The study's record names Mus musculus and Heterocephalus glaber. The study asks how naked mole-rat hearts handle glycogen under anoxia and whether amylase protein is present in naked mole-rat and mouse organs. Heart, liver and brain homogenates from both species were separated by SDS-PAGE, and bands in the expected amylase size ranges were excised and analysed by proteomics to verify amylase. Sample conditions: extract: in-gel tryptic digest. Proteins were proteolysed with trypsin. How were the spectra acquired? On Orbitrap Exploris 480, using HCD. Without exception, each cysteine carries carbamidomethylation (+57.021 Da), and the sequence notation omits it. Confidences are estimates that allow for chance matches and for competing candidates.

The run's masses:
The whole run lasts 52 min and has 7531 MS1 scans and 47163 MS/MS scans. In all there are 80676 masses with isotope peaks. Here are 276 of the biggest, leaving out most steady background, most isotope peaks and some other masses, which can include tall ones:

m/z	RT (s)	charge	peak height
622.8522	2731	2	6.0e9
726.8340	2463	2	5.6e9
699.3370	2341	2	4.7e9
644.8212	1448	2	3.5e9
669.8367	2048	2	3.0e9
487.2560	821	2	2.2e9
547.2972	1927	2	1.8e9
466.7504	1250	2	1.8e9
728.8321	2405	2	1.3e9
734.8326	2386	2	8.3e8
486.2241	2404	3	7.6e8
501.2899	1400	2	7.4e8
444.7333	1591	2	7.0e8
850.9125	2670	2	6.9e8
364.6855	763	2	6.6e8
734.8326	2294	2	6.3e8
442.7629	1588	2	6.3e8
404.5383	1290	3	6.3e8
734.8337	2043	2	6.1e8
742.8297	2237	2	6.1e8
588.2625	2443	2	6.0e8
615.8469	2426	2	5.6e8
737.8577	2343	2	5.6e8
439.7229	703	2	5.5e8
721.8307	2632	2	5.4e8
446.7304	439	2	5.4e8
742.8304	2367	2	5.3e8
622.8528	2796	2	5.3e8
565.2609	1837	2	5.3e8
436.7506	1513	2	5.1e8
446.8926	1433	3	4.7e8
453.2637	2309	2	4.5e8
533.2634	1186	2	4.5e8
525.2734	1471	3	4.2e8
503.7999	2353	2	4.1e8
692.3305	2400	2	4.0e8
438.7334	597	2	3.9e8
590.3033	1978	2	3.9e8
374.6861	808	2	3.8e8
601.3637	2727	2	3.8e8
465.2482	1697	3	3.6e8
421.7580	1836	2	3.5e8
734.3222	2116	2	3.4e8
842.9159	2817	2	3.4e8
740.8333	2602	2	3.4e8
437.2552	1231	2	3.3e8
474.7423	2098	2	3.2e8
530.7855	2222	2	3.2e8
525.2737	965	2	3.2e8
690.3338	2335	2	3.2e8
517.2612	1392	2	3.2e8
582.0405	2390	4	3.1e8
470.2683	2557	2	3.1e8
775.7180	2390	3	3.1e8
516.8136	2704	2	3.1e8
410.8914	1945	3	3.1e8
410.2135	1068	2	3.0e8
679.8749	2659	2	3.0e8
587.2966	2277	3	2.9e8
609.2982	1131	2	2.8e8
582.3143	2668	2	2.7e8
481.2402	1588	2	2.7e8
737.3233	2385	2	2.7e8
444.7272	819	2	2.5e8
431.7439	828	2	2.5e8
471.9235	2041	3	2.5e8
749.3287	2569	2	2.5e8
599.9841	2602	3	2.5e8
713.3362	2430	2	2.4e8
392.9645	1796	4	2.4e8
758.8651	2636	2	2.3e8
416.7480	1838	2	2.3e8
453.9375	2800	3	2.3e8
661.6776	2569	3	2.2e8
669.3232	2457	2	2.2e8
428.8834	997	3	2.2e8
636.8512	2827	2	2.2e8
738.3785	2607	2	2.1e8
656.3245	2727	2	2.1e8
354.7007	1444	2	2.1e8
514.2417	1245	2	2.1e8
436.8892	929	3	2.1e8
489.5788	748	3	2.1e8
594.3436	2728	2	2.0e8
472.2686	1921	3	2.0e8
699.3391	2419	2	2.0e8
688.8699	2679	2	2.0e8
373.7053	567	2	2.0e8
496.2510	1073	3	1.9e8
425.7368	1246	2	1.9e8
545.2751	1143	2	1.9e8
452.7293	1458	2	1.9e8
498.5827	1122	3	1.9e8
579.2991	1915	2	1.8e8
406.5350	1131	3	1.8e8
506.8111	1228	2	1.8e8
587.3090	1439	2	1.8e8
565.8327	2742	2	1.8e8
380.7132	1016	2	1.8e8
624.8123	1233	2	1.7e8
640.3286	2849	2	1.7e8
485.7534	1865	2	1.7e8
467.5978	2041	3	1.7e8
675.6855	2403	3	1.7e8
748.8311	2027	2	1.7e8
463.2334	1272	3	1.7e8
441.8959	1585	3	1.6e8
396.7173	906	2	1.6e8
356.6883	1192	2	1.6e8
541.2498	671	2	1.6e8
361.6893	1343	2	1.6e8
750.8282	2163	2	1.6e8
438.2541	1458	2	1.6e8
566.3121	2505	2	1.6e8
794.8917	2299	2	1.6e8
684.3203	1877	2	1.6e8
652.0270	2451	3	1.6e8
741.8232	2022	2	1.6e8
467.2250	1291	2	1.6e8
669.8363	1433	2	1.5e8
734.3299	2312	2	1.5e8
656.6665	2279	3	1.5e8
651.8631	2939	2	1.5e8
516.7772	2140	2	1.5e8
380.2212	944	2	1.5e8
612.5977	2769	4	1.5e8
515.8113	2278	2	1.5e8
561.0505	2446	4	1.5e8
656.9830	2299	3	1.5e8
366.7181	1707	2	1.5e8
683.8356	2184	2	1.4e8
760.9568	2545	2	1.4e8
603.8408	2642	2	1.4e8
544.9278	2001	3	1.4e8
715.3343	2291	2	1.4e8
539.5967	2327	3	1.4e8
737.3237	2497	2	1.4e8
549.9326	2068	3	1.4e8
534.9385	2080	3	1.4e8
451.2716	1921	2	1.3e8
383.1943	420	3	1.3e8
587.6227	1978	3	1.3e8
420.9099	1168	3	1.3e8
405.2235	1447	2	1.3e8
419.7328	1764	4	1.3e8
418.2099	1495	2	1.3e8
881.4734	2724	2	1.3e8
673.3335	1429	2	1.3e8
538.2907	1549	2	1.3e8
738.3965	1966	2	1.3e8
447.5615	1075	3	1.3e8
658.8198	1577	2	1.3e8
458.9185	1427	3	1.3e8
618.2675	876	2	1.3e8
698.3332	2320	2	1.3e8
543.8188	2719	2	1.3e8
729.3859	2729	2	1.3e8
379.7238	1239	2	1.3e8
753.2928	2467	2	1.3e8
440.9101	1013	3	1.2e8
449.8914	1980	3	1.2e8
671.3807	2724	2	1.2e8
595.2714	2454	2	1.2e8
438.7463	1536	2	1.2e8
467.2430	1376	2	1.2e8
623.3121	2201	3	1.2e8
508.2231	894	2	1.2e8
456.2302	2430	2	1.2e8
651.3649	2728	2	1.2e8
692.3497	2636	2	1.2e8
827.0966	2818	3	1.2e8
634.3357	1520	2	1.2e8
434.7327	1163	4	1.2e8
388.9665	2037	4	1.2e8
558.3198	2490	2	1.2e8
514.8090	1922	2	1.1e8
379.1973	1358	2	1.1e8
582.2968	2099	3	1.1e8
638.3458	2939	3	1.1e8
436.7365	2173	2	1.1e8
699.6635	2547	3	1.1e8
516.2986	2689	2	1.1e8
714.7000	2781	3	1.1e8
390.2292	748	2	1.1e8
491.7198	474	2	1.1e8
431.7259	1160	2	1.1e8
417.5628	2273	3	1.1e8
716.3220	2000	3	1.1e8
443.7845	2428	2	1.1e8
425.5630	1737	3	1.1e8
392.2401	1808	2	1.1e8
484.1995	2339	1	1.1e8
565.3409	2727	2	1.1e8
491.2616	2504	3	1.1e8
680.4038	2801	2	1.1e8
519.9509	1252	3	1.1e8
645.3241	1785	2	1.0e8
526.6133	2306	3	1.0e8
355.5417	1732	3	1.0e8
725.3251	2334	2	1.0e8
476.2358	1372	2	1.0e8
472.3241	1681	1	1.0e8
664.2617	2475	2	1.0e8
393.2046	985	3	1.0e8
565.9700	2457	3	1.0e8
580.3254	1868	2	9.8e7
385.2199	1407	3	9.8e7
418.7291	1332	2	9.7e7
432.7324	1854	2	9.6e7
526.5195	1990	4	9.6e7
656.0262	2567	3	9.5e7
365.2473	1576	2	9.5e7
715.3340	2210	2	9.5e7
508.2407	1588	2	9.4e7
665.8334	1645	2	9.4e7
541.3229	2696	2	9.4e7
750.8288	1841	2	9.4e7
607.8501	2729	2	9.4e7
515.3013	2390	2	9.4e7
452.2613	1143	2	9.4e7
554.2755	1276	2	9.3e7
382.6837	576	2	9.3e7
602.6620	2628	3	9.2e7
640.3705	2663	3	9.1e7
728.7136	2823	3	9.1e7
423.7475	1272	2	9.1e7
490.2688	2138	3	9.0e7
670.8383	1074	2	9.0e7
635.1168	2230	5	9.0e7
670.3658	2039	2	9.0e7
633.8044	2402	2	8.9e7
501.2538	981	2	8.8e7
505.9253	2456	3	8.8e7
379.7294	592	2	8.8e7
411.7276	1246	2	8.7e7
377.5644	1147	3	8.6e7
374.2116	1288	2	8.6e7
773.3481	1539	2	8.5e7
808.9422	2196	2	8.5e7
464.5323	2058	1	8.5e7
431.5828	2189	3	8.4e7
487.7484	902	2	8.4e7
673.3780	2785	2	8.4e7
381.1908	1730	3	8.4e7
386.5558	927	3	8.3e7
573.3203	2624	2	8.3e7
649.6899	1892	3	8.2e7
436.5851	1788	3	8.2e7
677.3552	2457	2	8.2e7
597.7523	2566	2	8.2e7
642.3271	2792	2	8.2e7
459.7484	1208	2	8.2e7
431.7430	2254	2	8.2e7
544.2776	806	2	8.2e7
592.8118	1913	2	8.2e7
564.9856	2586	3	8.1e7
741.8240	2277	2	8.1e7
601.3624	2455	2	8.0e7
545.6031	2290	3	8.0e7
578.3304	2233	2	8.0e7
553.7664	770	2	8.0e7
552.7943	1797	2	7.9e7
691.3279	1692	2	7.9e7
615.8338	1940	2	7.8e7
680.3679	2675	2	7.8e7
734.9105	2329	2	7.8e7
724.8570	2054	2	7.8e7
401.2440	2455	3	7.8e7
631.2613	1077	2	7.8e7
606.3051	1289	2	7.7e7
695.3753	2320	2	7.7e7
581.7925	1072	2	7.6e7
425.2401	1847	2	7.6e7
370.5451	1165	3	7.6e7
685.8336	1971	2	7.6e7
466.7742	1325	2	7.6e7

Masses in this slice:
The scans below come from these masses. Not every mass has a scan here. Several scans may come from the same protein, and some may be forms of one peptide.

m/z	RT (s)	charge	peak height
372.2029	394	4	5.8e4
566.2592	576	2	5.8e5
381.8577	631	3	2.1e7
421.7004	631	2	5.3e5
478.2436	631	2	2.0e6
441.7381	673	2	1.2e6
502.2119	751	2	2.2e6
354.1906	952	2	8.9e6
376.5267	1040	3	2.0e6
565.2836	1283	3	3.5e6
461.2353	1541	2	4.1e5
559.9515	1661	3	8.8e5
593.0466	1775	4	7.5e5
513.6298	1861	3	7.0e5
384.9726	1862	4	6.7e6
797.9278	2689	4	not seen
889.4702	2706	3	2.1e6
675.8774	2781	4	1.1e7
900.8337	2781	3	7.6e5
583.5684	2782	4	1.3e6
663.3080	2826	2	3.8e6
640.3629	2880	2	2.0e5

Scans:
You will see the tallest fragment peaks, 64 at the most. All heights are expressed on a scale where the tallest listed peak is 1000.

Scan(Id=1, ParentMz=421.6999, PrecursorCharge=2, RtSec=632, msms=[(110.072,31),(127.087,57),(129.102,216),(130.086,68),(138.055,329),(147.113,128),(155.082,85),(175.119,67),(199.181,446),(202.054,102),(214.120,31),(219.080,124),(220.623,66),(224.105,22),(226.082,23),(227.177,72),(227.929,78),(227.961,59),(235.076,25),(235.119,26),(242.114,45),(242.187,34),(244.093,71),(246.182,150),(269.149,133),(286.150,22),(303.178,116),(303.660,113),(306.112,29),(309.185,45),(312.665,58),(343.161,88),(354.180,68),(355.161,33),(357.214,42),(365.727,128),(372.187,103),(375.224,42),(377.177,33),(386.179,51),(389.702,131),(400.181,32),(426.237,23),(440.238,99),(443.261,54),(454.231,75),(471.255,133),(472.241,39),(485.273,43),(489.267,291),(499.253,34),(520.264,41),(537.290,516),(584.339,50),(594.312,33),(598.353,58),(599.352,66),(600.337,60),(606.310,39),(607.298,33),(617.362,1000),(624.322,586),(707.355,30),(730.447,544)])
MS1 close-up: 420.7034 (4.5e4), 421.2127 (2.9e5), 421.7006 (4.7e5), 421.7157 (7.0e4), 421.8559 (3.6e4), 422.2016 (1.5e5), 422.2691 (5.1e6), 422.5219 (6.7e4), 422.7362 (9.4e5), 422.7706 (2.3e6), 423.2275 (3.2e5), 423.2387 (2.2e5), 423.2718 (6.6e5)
Fragment assignments: y1 = 175.12, y2 = 303.18, y3 = 440.24, y4 = 537.29, y4++ = 269.15, y5 = 624.32, y5++ = 312.67, y6++ = 386.18, b2 = 219.08, b3 = 306.11, y2-NH3 = 286.15, y4-NH3 = 520.26, y5-H2O = 606.31, y5-NH3 = 607.30, y5-H2O++ = 303.66, y6-CH4SO = 707.36, y6-CH4SO++ = 354.18, y6-H2O++ = 377.18, b2-CH4SO = 155.08, b3-CH4SO = 242.11, precursor-CH4SO++ = 389.70, immonium H = 110.07
Putative peptide: AM(ox)SPHQR
P(correct): 99%

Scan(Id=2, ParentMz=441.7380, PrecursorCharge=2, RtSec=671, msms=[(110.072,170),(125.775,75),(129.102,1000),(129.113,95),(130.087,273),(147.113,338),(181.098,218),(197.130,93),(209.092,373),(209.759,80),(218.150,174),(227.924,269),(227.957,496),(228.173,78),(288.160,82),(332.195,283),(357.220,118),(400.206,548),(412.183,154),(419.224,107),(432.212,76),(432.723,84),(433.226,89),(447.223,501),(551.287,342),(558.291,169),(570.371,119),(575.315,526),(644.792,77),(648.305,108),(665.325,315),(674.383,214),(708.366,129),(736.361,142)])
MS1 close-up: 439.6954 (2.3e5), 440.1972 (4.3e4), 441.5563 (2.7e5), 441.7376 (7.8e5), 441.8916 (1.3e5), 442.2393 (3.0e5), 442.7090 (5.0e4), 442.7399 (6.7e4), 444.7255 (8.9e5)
Fragment assignments: y1 = 147.11, y2 = 218.15, y3 = 332.20, y4 = 447.22, y5 = 575.32, y5++ = 288.16, y6 = 674.38, b2 = 209.09, b5 = 551.29, b6 = 665.33, b7 = 736.36, y1-H2O = 129.10, y1-NH3 = 130.09, y5-NH3 = 558.29, b4-NH3 = 419.22, b6-NH3 = 648.31, a2 = 181.10, a7 = 708.37, precursor-NH3++ = 433.23, int. PV = 197.13, int. VK = 228.17
Putative peptide: (pyro)-QPVKDNAK
P(correct): 99%

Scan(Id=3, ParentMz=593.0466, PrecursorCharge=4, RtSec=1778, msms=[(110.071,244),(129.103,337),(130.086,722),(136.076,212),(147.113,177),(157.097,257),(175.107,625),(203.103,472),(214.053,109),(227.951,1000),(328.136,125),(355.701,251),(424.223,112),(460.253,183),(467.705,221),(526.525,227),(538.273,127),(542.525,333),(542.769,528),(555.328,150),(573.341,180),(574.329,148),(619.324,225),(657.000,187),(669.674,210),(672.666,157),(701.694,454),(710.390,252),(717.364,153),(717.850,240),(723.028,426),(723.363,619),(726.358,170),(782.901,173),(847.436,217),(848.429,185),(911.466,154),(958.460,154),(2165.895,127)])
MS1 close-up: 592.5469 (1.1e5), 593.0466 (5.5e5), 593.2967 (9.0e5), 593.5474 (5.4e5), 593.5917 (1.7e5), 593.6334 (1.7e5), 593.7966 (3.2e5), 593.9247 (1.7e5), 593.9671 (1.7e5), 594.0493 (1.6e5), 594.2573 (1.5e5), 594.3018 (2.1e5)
Fragment assignments: y1 = 147.11, y4 = 460.25, y5 = 573.34, y6 = 710.39, y6++ = 355.70, y12++ = 726.36, y13++ = 782.90, y14++ = 847.44, y15++ = 911.47, y16+++ = 657.00, y18+++ = 723.03, y18++++ = 542.53, b2 = 203.10, y1-H2O = 129.10, y1-NH3 = 130.09, y12-H2O++ = 717.36, y12-NH3++ = 717.85, a2 = 175.11, immonium H = 110.07, y18+++ iso1 = 723.36
Putative peptide: TTPTM(ox)KELQTM(ox)VEHHLGQQK
P(correct): 99%

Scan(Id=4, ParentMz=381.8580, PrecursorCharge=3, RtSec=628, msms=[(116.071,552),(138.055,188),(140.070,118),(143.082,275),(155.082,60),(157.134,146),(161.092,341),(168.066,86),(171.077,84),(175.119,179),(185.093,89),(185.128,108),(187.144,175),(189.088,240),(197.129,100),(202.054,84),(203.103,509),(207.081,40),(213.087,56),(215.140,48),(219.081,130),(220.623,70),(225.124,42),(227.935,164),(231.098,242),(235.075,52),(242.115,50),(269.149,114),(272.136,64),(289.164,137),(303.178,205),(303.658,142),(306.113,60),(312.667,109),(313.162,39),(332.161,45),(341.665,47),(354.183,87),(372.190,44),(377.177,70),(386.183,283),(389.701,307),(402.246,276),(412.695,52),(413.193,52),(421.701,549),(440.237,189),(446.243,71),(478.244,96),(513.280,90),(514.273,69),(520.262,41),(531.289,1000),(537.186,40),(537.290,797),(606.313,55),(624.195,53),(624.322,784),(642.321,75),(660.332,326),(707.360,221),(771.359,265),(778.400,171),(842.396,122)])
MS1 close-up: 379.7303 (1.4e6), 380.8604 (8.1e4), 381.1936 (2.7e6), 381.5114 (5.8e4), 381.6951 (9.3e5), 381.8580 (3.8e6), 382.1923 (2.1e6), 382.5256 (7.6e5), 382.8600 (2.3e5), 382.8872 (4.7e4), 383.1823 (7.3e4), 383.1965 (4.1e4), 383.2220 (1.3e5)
Compared with scan 1, this peptide measures about 301.17 Da heavier. The two peak together, so the shorter may have broken off the longer in the ion source. Recurring here: scan 1's y1, y2, y3, y4, y4++, y5, y5++ and y6++.
Fragment assignments: y1 = 175.12, y2 = 303.18, y3 = 440.24, y3++ = 220.62, y4 = 537.29, y4++ = 269.15, y5 = 624.32, y5++ = 312.67, y6 = 771.36, y6++ = 386.18, y7 = 842.40, y7++ = 421.70, y8++ = 478.24, b2 = 189.09, y4-NH3 = 520.26, y5-H2O = 606.31, y5-H2O++ = 303.66, y6-CH4SO = 707.36, y6-CH4SO++ = 354.18, y6-H2O++ = 377.18, y7-CH4SO = 778.40, y7-CH4SO++ = 389.70, y7-H2O++ = 412.70, y7-NH3++ = 413.19, y8-CH4SO++ = 446.24, b2-H2O = 171.08, a2 = 161.09, int. LA-CO = 157.13, int. SP = 185.09, int. LA = 185.13, int. TL-CO = 187.14, int. TL-H2O = 197.13, int. M(ox)S-CO = 207.08, int. TL = 215.14, int. AM(ox) = 219.08, int. M(ox)S = 235.08, int. AM(ox)S = 306.11
Putative peptide: STLAM(ox)SPHQR
P(correct): 99%

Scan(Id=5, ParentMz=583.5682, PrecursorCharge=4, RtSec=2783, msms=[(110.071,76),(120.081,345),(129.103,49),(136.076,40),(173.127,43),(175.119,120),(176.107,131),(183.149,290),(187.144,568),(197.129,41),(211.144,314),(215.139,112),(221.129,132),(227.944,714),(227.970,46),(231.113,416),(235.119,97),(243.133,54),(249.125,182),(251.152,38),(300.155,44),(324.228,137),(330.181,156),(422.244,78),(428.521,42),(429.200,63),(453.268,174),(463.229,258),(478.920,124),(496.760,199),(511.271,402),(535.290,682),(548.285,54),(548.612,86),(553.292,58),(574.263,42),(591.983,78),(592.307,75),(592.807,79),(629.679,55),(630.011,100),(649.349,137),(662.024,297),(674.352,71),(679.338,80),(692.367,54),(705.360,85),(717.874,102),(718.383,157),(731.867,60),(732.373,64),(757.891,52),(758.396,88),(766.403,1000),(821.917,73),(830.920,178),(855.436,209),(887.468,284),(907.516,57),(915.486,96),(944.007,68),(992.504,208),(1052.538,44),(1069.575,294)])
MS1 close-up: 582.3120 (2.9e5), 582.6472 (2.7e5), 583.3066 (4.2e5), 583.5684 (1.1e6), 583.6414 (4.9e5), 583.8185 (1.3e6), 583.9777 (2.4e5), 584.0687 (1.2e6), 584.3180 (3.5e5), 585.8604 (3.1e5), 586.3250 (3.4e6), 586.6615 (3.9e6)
Fragment assignments: y1 = 175.12, y7++ = 422.24, y9 = 1069.58, y9++ = 535.29, y10++ = 592.81, y11++ = 649.35, y12++ = 717.87, y12+++ = 478.92, y13++ = 766.40, y13+++ = 511.27, y14++ = 830.92, y15++ = 887.47, y15+++ = 591.98, y16++ = 944.01, y16+++ = 629.68, y17+++ = 662.02, b2 = 249.13, y9-NH3 = 1052.54, y13-NH3++ = 757.89, y14-H2O++ = 821.92, b2-H2O = 231.11, b3-H2O = 330.18, b18-NH3++ = 992.50, a2 = 221.13, int. PL-CO = 183.15, int. VP = 197.13, int. PL = 211.14, int. LE-CO = 215.14, int. PH = 235.12, int. LE = 243.13, int. HL = 251.15, int. PLL = 324.23, int. PLLE = 453.27, int. PHLD = 463.23, immonium H = 110.07, immonium F = 120.08, y16+++ iso1 = 630.01, y13-NH3++ iso1 = 758.40
Putative peptide: FTVPLLEPHLDPEAAEQIRR
P(correct): 99%

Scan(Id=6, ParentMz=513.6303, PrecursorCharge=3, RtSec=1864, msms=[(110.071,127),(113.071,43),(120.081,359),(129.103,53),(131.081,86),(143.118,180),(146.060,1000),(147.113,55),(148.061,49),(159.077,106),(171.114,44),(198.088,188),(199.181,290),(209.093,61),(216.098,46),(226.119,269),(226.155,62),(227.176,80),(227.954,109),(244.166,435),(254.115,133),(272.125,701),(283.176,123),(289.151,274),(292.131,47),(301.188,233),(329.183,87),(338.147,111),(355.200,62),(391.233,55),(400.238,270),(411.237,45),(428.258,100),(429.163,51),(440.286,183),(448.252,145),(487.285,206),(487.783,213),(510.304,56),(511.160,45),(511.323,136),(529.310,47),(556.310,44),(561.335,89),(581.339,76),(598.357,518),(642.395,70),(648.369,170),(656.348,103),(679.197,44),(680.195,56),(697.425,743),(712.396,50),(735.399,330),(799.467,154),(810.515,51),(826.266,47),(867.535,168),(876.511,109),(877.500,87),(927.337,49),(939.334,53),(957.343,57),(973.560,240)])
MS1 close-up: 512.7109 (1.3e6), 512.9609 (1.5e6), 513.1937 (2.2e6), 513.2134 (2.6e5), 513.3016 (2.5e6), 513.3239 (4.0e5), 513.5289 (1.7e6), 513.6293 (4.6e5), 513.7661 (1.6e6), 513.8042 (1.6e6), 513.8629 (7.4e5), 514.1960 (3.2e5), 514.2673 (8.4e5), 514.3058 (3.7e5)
Fragment assignments: y4 = 428.26, y5 = 529.31, y6 = 642.40, y8 = 876.51, y9 = 973.56, y9++ = 487.29, y13++ = 712.40, b2 = 227.18, y4-NH3 = 411.24, a2 = 199.18, immonium H = 110.07, y9++ iso1 = 487.78
Putative peptide: LLAEHPPHLTPGVR selected as M+2
P(correct): 90%

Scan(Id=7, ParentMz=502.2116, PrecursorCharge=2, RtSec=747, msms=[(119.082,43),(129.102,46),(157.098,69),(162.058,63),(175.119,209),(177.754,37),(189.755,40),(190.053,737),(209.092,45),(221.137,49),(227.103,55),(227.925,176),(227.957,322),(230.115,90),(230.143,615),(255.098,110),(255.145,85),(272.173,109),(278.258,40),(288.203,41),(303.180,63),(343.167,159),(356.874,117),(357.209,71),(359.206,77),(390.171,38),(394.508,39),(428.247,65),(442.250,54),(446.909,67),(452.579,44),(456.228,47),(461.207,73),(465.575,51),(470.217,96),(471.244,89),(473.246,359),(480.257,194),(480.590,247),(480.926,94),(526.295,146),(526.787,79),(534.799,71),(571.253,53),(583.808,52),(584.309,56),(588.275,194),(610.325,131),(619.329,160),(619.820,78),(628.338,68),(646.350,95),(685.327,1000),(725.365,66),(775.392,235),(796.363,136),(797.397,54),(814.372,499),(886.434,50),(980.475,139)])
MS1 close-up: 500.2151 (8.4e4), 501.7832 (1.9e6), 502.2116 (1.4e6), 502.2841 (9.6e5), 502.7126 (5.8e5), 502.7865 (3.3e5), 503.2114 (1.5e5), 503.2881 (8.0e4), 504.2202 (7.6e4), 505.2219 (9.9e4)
Fragment assignments: y1 = 175.12, y2 = 272.17, y3 = 359.21, y4 = 473.25, y5 = 588.28, y6 = 685.33, y6++ = 343.17, y7 = 814.37, b1 = 190.05, y2-NH3 = 255.15, y5-NH3 = 571.25, y7-H2O = 796.36, b2-CH4SO = 255.10, a1 = 162.06, int. EP-H2O = 209.09, int. EP = 227.10
Putative peptide: (ac)-M(ox)EPDNSPR
P(correct): 99%

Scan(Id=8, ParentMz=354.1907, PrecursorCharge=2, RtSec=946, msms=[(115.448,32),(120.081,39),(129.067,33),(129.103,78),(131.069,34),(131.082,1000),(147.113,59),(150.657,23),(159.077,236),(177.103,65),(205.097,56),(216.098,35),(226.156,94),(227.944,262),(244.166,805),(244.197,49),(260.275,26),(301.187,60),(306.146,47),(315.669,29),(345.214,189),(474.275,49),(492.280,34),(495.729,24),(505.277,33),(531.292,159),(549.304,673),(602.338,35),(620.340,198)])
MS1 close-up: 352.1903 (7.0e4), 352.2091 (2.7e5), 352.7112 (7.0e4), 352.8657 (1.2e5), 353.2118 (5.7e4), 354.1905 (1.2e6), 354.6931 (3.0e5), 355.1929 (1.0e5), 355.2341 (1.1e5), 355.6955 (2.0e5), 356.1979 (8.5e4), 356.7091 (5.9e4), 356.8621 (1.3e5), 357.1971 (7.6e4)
Fragment assignments: y1 = 147.11, y2 = 244.17, y3 = 345.21, y4 = 492.28, y5 = 549.30, y6 = 620.34, b2 = 159.08, b3 = 216.10, y1-H2O = 129.10, y2-H2O = 226.16, y4-H2O = 474.28, y5-H2O = 531.29, a2 = 131.08, int. AG = 129.07, int. GF-CO = 177.10, int. GF = 205.10, int. GFT = 306.15, immonium F = 120.08
Putative peptide: SAGFTPK
P(correct): 99%

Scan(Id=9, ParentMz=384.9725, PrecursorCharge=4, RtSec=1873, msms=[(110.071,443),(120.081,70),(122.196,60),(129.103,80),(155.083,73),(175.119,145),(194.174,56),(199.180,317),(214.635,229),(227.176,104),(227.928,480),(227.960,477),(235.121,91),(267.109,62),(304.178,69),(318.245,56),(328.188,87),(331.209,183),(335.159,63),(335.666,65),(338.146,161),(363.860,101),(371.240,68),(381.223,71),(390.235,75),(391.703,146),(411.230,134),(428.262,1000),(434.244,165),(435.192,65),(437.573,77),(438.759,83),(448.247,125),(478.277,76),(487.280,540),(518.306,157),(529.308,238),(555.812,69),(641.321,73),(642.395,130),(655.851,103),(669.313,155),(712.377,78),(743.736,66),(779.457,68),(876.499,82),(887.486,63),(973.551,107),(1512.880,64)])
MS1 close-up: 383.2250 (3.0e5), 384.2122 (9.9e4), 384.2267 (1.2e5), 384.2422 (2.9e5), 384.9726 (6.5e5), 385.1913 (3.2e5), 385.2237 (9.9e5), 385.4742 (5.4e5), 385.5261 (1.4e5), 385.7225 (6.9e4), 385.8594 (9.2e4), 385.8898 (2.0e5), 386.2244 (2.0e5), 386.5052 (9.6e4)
Fragment assignments: y1 = 175.12, y3 = 331.21, y4 = 428.26, y4++ = 214.64, y5 = 529.31, y6 = 642.40, y7 = 779.46, y7++ = 390.24, y8 = 876.50, y8++ = 438.76, y9 = 973.55, y9++ = 487.28, y10++ = 555.81, y12++ = 655.85, y12+++ = 437.57, b2 = 227.18, b8++ = 448.25, y4-NH3 = 411.23, y7-H2O++ = 381.22, y9-H2O++ = 478.28, a2 = 199.18, int. PG = 155.08, int. HP = 235.12, int. EH = 267.11, int. AEH = 338.15, immonium H = 110.07
Putative peptide: LLAEHPPHLTPGVR
P(correct): 99%

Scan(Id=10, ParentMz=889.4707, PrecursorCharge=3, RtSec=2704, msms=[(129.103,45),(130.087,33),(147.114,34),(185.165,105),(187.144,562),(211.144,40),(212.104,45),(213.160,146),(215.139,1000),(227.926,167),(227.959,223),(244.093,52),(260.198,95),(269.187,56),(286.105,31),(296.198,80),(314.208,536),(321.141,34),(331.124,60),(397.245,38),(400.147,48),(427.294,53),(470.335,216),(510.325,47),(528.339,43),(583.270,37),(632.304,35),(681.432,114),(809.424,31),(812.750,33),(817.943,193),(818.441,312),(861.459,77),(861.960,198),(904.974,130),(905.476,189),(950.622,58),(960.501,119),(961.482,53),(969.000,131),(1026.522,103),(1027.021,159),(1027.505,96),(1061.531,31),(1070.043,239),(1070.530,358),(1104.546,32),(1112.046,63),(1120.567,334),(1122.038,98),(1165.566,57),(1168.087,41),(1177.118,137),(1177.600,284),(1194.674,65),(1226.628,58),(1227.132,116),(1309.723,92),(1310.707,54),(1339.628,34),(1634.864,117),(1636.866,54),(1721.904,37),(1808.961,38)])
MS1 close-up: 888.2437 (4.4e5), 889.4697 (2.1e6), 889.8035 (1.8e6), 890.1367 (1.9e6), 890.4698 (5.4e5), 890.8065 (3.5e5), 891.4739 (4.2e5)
Fragment assignments: y1 = 147.11, y2 = 260.20, y3++ = 187.14, y4 = 470.34, y6 = 681.43, y8 = 950.62, y10 = 1194.67, y11 = 1309.72, y14 = 1634.86, y14++ = 817.94, y15 = 1721.90, y15++ = 861.46, y16 = 1808.96, y16++ = 904.97, y17++ = 969.00, y18++ = 1026.52, y19++ = 1070.04, y20++ = 1120.57, y21++ = 1177.12, y22++ = 1226.63, b2 = 215.14, b3 = 314.21, b4 = 427.29, b5 = 528.34, y1-H2O = 129.10, y1-NH3 = 130.09, y14-NH3++ = 809.42, y17-NH3++ = 960.50, y19-NH3++ = 1061.53, y20-NH3++ = 1112.05, y21-H2O++ = 1168.09, b3-H2O = 296.20, b5-H2O = 510.33, int. LV-CO = 185.17, int. IP = 211.14, int. PN = 212.10, int. LV = 213.16, int. DQ = 244.09, int. SDQ = 331.12, y14++ iso1 = 818.44, y16++ iso1 = 905.48, y18++ iso1 = 1027.02, y22++ iso1 = 1227.13
Putative peptide: TLVLTSDQSSPEVDEDRIPNPLLK
P(correct): 99%

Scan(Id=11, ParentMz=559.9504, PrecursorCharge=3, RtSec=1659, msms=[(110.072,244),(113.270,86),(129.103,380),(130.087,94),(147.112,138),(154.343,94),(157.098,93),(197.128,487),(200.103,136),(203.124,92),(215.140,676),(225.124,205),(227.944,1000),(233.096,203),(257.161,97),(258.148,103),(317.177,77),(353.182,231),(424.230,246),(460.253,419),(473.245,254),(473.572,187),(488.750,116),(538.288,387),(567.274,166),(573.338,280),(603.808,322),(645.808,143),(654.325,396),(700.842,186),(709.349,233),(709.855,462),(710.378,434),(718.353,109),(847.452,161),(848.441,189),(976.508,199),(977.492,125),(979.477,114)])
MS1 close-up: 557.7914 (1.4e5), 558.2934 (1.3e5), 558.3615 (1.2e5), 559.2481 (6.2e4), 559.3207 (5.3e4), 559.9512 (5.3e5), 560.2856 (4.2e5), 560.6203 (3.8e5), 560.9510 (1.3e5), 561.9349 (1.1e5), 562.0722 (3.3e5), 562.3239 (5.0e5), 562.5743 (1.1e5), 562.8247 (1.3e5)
Relative to scan 3, the neutral mass is about 691.33 Da lighter. Recurring here: that scan's y1, y4 and y5.
Fragment assignments: y1 = 147.11, y4 = 460.25, y5 = 573.34, y7 = 847.45, y7++ = 424.23, y8 = 976.51, y8++ = 488.75, y9++ = 538.29, y10++ = 603.81, y11++ = 654.33, y12++ = 718.35, y1-H2O = 129.10, y1-NH3 = 130.09, y2-H2O = 257.16, y2-NH3 = 258.15, y11-NH3++ = 645.81, y12-H2O++ = 709.35, y12-NH3++ = 709.86, b2-H2O = 225.12, b3-H2O = 353.18, a2 = 215.14, int. TM = 233.10, immonium H = 110.07
Putative peptide: ELQTMVEHHLGQQK
P(correct): 99%

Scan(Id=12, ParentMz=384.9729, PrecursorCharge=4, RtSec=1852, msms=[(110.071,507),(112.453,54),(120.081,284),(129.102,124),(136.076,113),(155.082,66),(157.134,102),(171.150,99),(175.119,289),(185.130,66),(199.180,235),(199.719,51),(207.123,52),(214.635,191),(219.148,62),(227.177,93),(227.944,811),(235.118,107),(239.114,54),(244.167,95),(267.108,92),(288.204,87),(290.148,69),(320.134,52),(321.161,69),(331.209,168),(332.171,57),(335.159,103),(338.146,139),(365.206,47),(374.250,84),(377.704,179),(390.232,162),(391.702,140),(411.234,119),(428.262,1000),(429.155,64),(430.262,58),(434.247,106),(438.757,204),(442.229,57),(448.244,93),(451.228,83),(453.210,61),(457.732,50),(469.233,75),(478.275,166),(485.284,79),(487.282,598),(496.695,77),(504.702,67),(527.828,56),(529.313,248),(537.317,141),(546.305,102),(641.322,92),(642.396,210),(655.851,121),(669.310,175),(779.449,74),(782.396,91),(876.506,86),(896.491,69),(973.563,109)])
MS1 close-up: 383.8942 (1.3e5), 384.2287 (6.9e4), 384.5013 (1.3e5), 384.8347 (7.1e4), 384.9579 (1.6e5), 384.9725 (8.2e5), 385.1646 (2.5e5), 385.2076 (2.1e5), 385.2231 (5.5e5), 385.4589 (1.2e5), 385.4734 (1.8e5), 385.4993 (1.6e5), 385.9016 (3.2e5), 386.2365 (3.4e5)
Same precursor as scan 9 and at about the same time. Recurring here: that scan's y6, y7, y7++, y8, y8++, y9, y9++ and y12++.
Fragment assignments: y1 = 175.12, y3 = 331.21, y4 = 428.26, y4++ = 214.64, y5 = 529.31, y6 = 642.40, y7 = 779.45, y7++ = 390.23, y8 = 876.51, y8++ = 438.76, y9 = 973.56, y9++ = 487.28, y12++ = 655.85, b2 = 227.18, b8++ = 448.24, y4-NH3 = 411.23, y9-H2O++ = 478.28, b5-H2O = 546.31, a2 = 199.18, int. PG = 155.08, int. LA-CO = 157.13, int. LA = 185.13, int. HP-CO = 207.12, int. HP = 235.12, int. EH-CO = 239.11, int. EH = 267.11, int. AEH-H2O = 320.13, int. HPP = 332.17, int. AEH = 338.15, int. LAEH = 451.23, int. HPPH = 469.23, immonium H = 110.07
Putative peptide: LLAEHPPHLTPGVR
P(correct): 99%

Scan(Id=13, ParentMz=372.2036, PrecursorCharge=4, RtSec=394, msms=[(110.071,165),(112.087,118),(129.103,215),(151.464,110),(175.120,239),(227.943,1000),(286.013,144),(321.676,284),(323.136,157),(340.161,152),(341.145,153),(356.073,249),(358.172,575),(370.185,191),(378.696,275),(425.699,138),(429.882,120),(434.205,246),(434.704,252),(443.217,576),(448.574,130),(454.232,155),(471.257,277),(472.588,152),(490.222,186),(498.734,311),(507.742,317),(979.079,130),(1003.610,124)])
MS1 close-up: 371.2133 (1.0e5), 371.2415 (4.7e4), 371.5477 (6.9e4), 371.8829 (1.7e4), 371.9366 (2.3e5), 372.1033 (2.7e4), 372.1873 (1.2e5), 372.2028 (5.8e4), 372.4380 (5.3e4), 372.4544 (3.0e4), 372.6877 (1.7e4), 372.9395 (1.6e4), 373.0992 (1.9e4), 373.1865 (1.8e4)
Fragment assignments: -
Putative peptide: unknown

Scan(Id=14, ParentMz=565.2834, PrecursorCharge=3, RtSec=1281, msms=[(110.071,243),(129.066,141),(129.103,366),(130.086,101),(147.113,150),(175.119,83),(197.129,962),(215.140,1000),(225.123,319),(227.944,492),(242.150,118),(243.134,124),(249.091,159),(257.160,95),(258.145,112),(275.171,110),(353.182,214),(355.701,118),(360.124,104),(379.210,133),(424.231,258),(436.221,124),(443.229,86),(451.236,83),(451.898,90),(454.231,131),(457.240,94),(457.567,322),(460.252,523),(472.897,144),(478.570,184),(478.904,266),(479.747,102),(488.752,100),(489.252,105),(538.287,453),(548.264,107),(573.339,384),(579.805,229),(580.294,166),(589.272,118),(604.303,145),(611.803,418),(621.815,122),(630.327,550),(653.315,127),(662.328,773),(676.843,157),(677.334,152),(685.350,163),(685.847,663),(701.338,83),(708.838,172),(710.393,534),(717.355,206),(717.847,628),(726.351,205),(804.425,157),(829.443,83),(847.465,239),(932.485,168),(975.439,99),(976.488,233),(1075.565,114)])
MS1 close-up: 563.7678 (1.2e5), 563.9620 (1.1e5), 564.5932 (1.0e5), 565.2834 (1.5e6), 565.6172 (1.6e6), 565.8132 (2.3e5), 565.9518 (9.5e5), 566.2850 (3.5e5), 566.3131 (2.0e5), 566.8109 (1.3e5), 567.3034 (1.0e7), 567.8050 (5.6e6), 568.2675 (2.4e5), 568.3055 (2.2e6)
Relative to scan 11, the neutral mass is about 16.00 Da heavier. Recurring here: scan 11's y1, y4, y5, y7++, y8, y8++ and y9++. Shifted by that mass, divided by the ion's charge: that scan's y10++ to 611.80, y11++ to 662.33, y12++ to 726.35.
Fragment assignments: y1 = 147.11, y2 = 275.17, y4 = 460.25, y5 = 573.34, y6 = 710.39, y6++ = 355.70, y7++ = 424.23, y8 = 976.49, y8++ = 488.75, y9 = 1075.57, y9++ = 538.29, y10++ = 611.80, y11++ = 662.33, y12++ = 726.35, b2 = 243.13, y1-H2O = 129.10, y1-NH3 = 130.09, y2-H2O = 257.16, y2-NH3 = 258.15, y4-NH3 = 443.23, y8-H2O++ = 479.75, y10-CH4SO++ = 579.81, y11-CH4SO++ = 630.33, y12-H2O++ = 717.36, y12-NH3++ = 717.85, b2-H2O = 225.12, b3-H2O = 353.18, b4-H2O = 454.23, b12-H2O++ = 701.34, a2 = 215.14, int. LQ = 242.15, int. TM(ox) = 249.09, immonium H = 110.07, y8++ iso1 = 489.25
Putative peptide: ELQTM(ox)VEHHLGQQK
P(correct): 99%

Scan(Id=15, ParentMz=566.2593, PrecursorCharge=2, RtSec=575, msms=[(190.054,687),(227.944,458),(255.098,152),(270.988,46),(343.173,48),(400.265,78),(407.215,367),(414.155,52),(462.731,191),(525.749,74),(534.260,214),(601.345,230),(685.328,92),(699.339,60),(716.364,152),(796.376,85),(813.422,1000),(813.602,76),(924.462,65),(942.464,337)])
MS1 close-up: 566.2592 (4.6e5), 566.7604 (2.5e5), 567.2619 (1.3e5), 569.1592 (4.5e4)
Against scan 7, this peptide measures about 128.10 Da heavier. The peaks in common include scan 7's b1. Moved by the same mass, divided by the ion's charge: scan 7's y2 to 400.27 (y3 here), y4 to 601.35 (y5 here), y5 to 716.36 (y6 here), y6 to 813.42 (y7 here), y6++ to 407.22 (y7++ here).
Fragment assignments: y3 = 400.27, y5 = 601.35, y6 = 716.36, y7 = 813.42, y7++ = 407.22, y8 = 942.46, b1 = 190.05, y6-NH3 = 699.34, y8-H2O = 924.46, y8-H2O++ = 462.73, b2-CH4SO = 255.10, precursor-CH4SO++ = 534.26
Putative peptide: (ac)-M(ox)EPDNSPRK
P(correct): 99%

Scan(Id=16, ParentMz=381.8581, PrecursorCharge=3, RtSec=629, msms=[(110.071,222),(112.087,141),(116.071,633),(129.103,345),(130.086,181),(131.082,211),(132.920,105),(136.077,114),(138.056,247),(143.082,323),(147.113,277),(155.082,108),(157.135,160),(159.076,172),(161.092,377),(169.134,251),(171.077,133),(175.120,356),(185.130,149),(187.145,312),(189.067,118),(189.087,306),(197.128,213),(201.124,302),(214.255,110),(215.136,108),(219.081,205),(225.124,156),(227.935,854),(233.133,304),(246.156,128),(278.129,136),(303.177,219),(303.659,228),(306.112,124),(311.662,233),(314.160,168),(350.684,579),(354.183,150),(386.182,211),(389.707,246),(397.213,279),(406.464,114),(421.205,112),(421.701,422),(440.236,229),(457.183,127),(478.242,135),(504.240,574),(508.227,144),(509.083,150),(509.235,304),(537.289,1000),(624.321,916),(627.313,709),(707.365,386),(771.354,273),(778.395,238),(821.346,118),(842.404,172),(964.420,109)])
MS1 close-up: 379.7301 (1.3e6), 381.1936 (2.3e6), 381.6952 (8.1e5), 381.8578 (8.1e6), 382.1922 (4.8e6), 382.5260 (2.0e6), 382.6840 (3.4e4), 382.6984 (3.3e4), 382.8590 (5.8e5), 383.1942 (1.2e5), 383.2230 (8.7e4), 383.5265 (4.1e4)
Same precursor as scan 4 and at about the same time. Shared peaks include scan 4's y2, y3, y4, y5, y6, y6++, y7++ and y8++.
Fragment assignments: y1 = 175.12, y2 = 303.18, y3 = 440.24, y4 = 537.29, y5 = 624.32, y6 = 771.35, y6++ = 386.18, y7++ = 421.70, y8++ = 478.24, b2 = 189.09, y5-H2O++ = 303.66, y6-CH4SO++ = 354.18, y7-CH4SO = 778.40, b2-H2O = 171.08, a2 = 161.09, int. AM(ox)S = 306.11, immonium H = 110.07, immonium R-NH3 = 112.09
Putative peptide: STLAM(ox)SPHQR
P(correct): 99%

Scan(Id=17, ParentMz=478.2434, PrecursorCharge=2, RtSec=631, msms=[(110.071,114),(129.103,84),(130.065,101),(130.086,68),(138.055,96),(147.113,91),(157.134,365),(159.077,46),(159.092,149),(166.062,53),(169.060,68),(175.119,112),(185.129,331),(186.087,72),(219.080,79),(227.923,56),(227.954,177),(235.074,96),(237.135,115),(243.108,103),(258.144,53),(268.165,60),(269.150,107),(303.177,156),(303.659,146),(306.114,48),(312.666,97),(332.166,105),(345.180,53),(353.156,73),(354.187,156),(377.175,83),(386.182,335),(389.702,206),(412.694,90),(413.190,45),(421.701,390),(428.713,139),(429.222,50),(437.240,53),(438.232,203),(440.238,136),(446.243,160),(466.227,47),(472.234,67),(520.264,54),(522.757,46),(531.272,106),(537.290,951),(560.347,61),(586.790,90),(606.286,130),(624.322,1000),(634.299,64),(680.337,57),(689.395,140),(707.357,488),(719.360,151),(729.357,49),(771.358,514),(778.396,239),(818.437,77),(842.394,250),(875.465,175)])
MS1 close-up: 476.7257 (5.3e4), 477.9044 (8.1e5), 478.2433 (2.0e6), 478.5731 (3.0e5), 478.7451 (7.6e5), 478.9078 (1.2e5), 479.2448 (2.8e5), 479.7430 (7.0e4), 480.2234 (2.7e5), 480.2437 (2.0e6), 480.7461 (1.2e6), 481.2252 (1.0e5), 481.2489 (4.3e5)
Compared with scan 1, the neutral mass is about 113.09 Da heavier. The two peak together, so the shorter may have broken off the longer in the ion source. Recurring here: that scan's y1, y2, y3, y4, y4++, y5, y5++ and y6++. Moved by the same mass: scan 1's b2 to 332.17 (b3 here).
Fragment assignments: y1 = 175.12, y2 = 303.18, y3 = 440.24, y4 = 537.29, y4++ = 269.15, y5 = 624.32, y5++ = 312.67, y6 = 771.36, y6++ = 386.18, y7 = 842.39, y7++ = 421.70, b2 = 185.13, b3 = 332.17, y4-NH3 = 520.26, y5-H2O++ = 303.66, y6-CH4SO = 707.36, y6-H2O++ = 377.18, y7-CH4SO = 778.40, y7-CH4SO++ = 389.70, y7-H2O++ = 412.69, y7-NH3++ = 413.19, b3-CH4SO = 268.17, a2 = 157.13, precursor-CH4SO++ = 446.24, int. AM(ox) = 219.08, int. M(ox)S = 235.07, int. AM(ox)S = 306.11, immonium H = 110.07
Putative peptide: LAM(ox)SPHQR
P(correct): 99%

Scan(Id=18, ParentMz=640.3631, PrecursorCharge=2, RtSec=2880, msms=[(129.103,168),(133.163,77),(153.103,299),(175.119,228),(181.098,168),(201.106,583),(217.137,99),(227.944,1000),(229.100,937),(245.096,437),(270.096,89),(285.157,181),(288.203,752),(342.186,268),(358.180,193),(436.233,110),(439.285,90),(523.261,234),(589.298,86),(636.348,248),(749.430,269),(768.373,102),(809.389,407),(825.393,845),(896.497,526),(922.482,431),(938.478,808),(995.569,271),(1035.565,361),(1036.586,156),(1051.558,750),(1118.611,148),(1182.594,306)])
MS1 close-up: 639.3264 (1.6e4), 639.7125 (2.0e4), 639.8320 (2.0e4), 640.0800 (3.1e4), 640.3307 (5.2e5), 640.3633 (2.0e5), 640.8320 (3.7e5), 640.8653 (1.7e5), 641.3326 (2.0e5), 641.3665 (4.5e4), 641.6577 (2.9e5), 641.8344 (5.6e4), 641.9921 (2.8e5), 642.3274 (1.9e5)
Fragment assignments: y1 = 175.12, y4 = 436.23, y5 = 523.26, y6 = 636.35, y7 = 749.43, y8 = 896.50, y9 = 995.57, b3 = 285.16, a2 = 129.10
Putative peptide: GVQVFLISGGFR
P(correct): 99%
Likely also present: PM(ox)ILGYWDLR (2+, m/z 640.33): b2 = 245.10, y2 = 288.20, b3 = 358.18, y7 = 922.48, y8 = 1035.57, y9 = 1182.59

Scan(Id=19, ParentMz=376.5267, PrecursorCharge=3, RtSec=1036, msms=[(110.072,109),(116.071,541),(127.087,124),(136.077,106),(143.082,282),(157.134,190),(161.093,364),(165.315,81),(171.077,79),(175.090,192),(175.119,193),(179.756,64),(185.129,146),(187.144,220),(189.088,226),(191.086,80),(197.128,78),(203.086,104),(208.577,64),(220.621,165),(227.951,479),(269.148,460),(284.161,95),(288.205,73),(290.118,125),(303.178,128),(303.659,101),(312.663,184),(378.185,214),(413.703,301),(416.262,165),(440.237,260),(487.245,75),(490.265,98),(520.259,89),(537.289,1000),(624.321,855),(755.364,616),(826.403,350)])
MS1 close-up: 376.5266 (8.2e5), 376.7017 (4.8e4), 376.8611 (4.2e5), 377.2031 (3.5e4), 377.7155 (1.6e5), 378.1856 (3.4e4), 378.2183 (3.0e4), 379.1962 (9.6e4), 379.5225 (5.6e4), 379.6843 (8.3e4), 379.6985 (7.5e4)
Compared with scan 4, the neutral mass is about 15.99 Da lighter. Recurring here: scan 4's y1, y2, y3, y3++, y4, y4++, y5 and y5++. Moved by the same mass, divided by the ion's charge: that scan's y6 to 755.36, y6++ to 378.19, y7 to 826.40, y7++ to 413.70.
Fragment assignments: y1 = 175.12, y2 = 303.18, y3 = 440.24, y3++ = 220.62, y4 = 537.29, y4++ = 269.15, y5 = 624.32, y5++ = 312.66, y6 = 755.36, y6++ = 378.19, y7 = 826.40, y7++ = 413.70, b2 = 189.09, y4-NH3 = 520.26, y5-H2O++ = 303.66, b2-H2O = 171.08, b3-H2O = 284.16, a2 = 161.09, int. LA-CO = 157.13, int. AM-CO = 175.09, int. LA = 185.13, int. AM = 203.09, int. AMS = 290.12, immonium H = 110.07
Putative peptide: STLAMSPHQR
P(correct): 99%

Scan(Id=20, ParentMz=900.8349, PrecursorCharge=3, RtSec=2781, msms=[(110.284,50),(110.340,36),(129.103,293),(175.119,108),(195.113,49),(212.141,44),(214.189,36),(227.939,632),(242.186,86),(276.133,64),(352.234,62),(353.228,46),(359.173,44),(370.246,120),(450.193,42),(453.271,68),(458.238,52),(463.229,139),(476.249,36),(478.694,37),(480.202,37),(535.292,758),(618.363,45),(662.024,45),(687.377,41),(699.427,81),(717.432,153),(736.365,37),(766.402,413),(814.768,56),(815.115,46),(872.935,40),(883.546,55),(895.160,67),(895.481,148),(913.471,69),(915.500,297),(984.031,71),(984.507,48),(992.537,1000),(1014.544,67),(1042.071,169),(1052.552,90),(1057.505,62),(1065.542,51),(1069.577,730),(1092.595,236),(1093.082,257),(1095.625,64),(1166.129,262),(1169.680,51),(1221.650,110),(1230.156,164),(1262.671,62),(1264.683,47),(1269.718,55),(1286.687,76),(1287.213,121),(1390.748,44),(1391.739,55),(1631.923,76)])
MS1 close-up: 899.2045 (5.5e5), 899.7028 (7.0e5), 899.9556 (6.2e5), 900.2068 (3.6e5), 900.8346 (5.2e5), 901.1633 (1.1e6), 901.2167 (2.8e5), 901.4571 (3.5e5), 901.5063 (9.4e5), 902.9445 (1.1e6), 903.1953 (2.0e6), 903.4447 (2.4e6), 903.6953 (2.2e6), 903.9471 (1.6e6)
Relative to scan 5, this peptide measures about 369.24 Da heavier. The two peak together, so the shorter may have broken off the longer in the ion source. The peaks in common include scan 5's y1, y9, y9++ and y13++. Moved by the same mass: that scan's b2 to 618.36 (b5 here).
Fragment assignments: y1 = 175.12, y9 = 1069.58, y9++ = 535.29, y13++ = 766.40, y17++ = 992.54, y18++ = 1042.07, y19++ = 1092.60, y20++ = 1166.13, y21++ = 1230.16, b2 = 242.19, b3 = 370.25, b5 = 618.36, b6 = 717.43, b14 = 1631.92, y9-NH3 = 1052.55, y17-NH3++ = 984.03, y21-NH3++ = 1221.65, b3-H2O = 352.23, b6-H2O = 699.43, a2 = 214.19, precursor-NH3+++ = 895.16, int. QF = 276.13, int. PLLE = 453.27, int. PHLD = 463.23, int. QFTV = 476.25
Putative peptide: KIQFTVPLLEPHLDPEAAEQIRR
P(correct): 90%

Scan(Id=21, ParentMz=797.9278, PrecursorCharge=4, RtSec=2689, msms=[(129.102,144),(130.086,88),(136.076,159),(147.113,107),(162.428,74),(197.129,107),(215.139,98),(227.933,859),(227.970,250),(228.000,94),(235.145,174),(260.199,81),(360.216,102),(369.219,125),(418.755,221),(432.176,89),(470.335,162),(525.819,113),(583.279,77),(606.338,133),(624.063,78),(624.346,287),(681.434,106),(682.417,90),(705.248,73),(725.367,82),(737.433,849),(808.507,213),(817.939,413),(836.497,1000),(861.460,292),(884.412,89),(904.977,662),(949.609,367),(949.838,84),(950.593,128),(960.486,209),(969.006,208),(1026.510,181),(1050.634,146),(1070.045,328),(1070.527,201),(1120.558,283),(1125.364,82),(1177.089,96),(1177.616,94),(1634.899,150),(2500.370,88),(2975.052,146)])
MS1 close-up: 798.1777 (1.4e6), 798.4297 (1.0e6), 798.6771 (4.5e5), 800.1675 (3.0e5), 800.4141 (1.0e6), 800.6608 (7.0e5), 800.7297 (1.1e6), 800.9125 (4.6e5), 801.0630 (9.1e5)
Compared with scan 10, the neutral mass is about 522.29 Da heavier. The peaks in common include scan 10's y14, y14++, y15++, y16++, y17++, y18++, y19++ and y20++. Moved by the same mass: scan 10's b2 to 737.43 (b7 here), b3 to 836.50 (b8 here), b5 to 1050.63 (b10 here).
Fragment assignments: y1 = 147.11, y2 = 260.20, y4 = 470.34, y6 = 681.43, y14 = 1634.90, y14++ = 817.94, y15++ = 861.46, y16++ = 904.98, y17++ = 969.01, y18++ = 1026.51, y19++ = 1070.05, y20++ = 1120.56, y21++ = 1177.09, b6 = 624.35, b7 = 737.43, b7++ = 369.22, b8 = 836.50, b8++ = 418.76, b10 = 1050.63, b10++ = 525.82, y1-H2O = 129.10, y1-NH3 = 130.09, y17-NH3++ = 960.49, b6-H2O = 606.34, b7-H2O++ = 360.22, a8 = 808.51, int. TL-H2O = 197.13, int. TL = 215.14, int. TSDQ = 432.18
Putative peptide: RPTPATLVLTSDQSSPEVDEDRIPNPLLK
P(correct): 99%

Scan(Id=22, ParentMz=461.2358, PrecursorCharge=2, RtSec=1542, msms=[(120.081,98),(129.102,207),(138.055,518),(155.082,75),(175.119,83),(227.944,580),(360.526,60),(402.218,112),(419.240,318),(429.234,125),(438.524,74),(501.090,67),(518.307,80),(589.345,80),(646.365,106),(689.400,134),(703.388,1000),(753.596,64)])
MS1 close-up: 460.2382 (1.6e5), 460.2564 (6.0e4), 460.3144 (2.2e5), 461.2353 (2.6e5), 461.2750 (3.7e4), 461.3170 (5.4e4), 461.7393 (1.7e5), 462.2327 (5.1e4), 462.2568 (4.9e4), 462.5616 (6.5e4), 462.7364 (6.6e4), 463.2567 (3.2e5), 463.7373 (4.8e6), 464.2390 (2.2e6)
Fragment assignments: y1 = 175.12, y3 = 419.24, y4 = 518.31, y5 = 589.35, y6 = 646.37, y7 = 703.39, y3-NH3 = 402.22, b2-CH4SO = 155.08, precursor-CH4SO++ = 429.23, immonium F = 120.08
Putative peptide: AM(ox)GGAVPFR
P(correct): 99%

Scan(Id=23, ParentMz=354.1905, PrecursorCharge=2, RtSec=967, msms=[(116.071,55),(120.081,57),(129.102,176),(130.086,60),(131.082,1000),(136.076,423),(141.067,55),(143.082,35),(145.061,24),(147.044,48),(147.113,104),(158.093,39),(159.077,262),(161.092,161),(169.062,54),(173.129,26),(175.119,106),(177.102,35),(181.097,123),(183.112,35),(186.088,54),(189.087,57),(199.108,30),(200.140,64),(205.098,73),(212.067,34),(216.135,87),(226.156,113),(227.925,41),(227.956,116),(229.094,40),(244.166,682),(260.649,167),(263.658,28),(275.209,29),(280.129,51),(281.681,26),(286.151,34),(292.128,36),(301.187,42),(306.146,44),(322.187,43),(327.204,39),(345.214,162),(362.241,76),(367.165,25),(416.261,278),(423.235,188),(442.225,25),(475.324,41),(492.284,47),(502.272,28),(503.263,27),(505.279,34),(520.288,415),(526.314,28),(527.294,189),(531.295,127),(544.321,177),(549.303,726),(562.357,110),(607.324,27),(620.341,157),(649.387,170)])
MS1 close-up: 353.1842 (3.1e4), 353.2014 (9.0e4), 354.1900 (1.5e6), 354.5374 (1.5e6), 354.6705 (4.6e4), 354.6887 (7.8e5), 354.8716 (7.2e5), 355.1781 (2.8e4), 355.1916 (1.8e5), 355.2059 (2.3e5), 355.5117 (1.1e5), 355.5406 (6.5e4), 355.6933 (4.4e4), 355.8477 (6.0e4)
The same precursor as scan 8 and at about the same time. Recurring here: scan 8's b2, y1, y2, y3, y4, y5 and y6.
Fragment assignments: y1 = 147.11, y2 = 244.17, y3 = 345.21, y4 = 492.28, y5 = 549.30, y6 = 620.34, b2 = 159.08, y1-H2O = 129.10, y1-NH3 = 130.09, y2-H2O = 226.16, y3-H2O = 327.20, y5-H2O = 531.30, b2-H2O = 141.07, a2 = 131.08, int. GF-CO = 177.10, int. TP-H2O = 181.10, int. TP = 199.11, int. GF = 205.10, int. GFT = 306.15, immonium F = 120.08
Putative peptide: SAGFTPK
P(correct): 99%
Likely also present: ANNLSSLSKK (3+, m/z 354.54): b2 = 186.09, y2 = 275.21, y3 = 362.24, y4 = 475.32, y5 = 562.36, y6 = 649.39

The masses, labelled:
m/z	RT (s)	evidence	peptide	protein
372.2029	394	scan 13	unknown	-
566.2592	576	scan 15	(ac)-M(ox)EPDNSPRK	Ppp1r1a
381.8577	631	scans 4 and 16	STLAM(ox)SPHQR	Ppp1r1a
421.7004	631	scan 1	AM(ox)SPHQR	Ppp1r1a
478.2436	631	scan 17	LAM(ox)SPHQR	Ppp1r1a
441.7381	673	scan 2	(pyro)-QPVKDNAK	PSPH
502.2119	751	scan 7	(ac)-M(ox)EPDNSPR	Ppp1r1a
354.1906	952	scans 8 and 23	SAGFTPK	Ppp1r1a
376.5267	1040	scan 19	STLAMSPHQR	Ppp1r1a
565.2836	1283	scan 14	ELQTM(ox)VEHHLGQQK	Ppp1r1a
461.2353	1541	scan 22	AM(ox)GGAVPFR	PSPH
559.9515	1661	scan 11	ELQTMVEHHLGQQK	Ppp1r1a
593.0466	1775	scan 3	TTPTM(ox)KELQTM(ox)VEHHLGQQK	Ppp1r1a
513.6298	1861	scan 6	LLAEHPPHLTPGVR selected as M+2	PSPH
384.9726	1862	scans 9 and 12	LLAEHPPHLTPGVR	PSPH
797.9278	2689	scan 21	RPTPATLVLTSDQSSPEVDEDRIPNPLLK	Ppp1r1a
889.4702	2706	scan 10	TLVLTSDQSSPEVDEDRIPNPLLK	Ppp1r1a
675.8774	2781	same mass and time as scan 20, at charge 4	KIQFTVPLLEPHLDPEAAEQIRR	Ppp1r1a
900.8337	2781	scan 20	KIQFTVPLLEPHLDPEAAEQIRR	Ppp1r1a
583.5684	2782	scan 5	FTVPLLEPHLDPEAAEQIRR	Ppp1r1a
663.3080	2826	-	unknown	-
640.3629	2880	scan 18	GVQVFLISGGFR	PSPH

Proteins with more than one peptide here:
- Scans 1, 3, 4, 5, 7, 8, 10, 11, 14, 15, 16, 17, 19, 20, 21 and 23: 12 peptides of Protein phosphatase 1 regulatory subunit 1A (Ppp1r1a, G5BID0, Heterocephalus glaber). These scans cover residues 1-31, 33-71, 77-96 and 136-142 of its 171 residues.
- Scans 2, 6, 9, 12, 18 and 22: 4 peptides of Phosphoserine phosphatase (PSPH, G5ASS2, Heterocephalus glaber). These scans cover residues 51-59, 79-92, 102-113 and 203-210 of its 225 residues.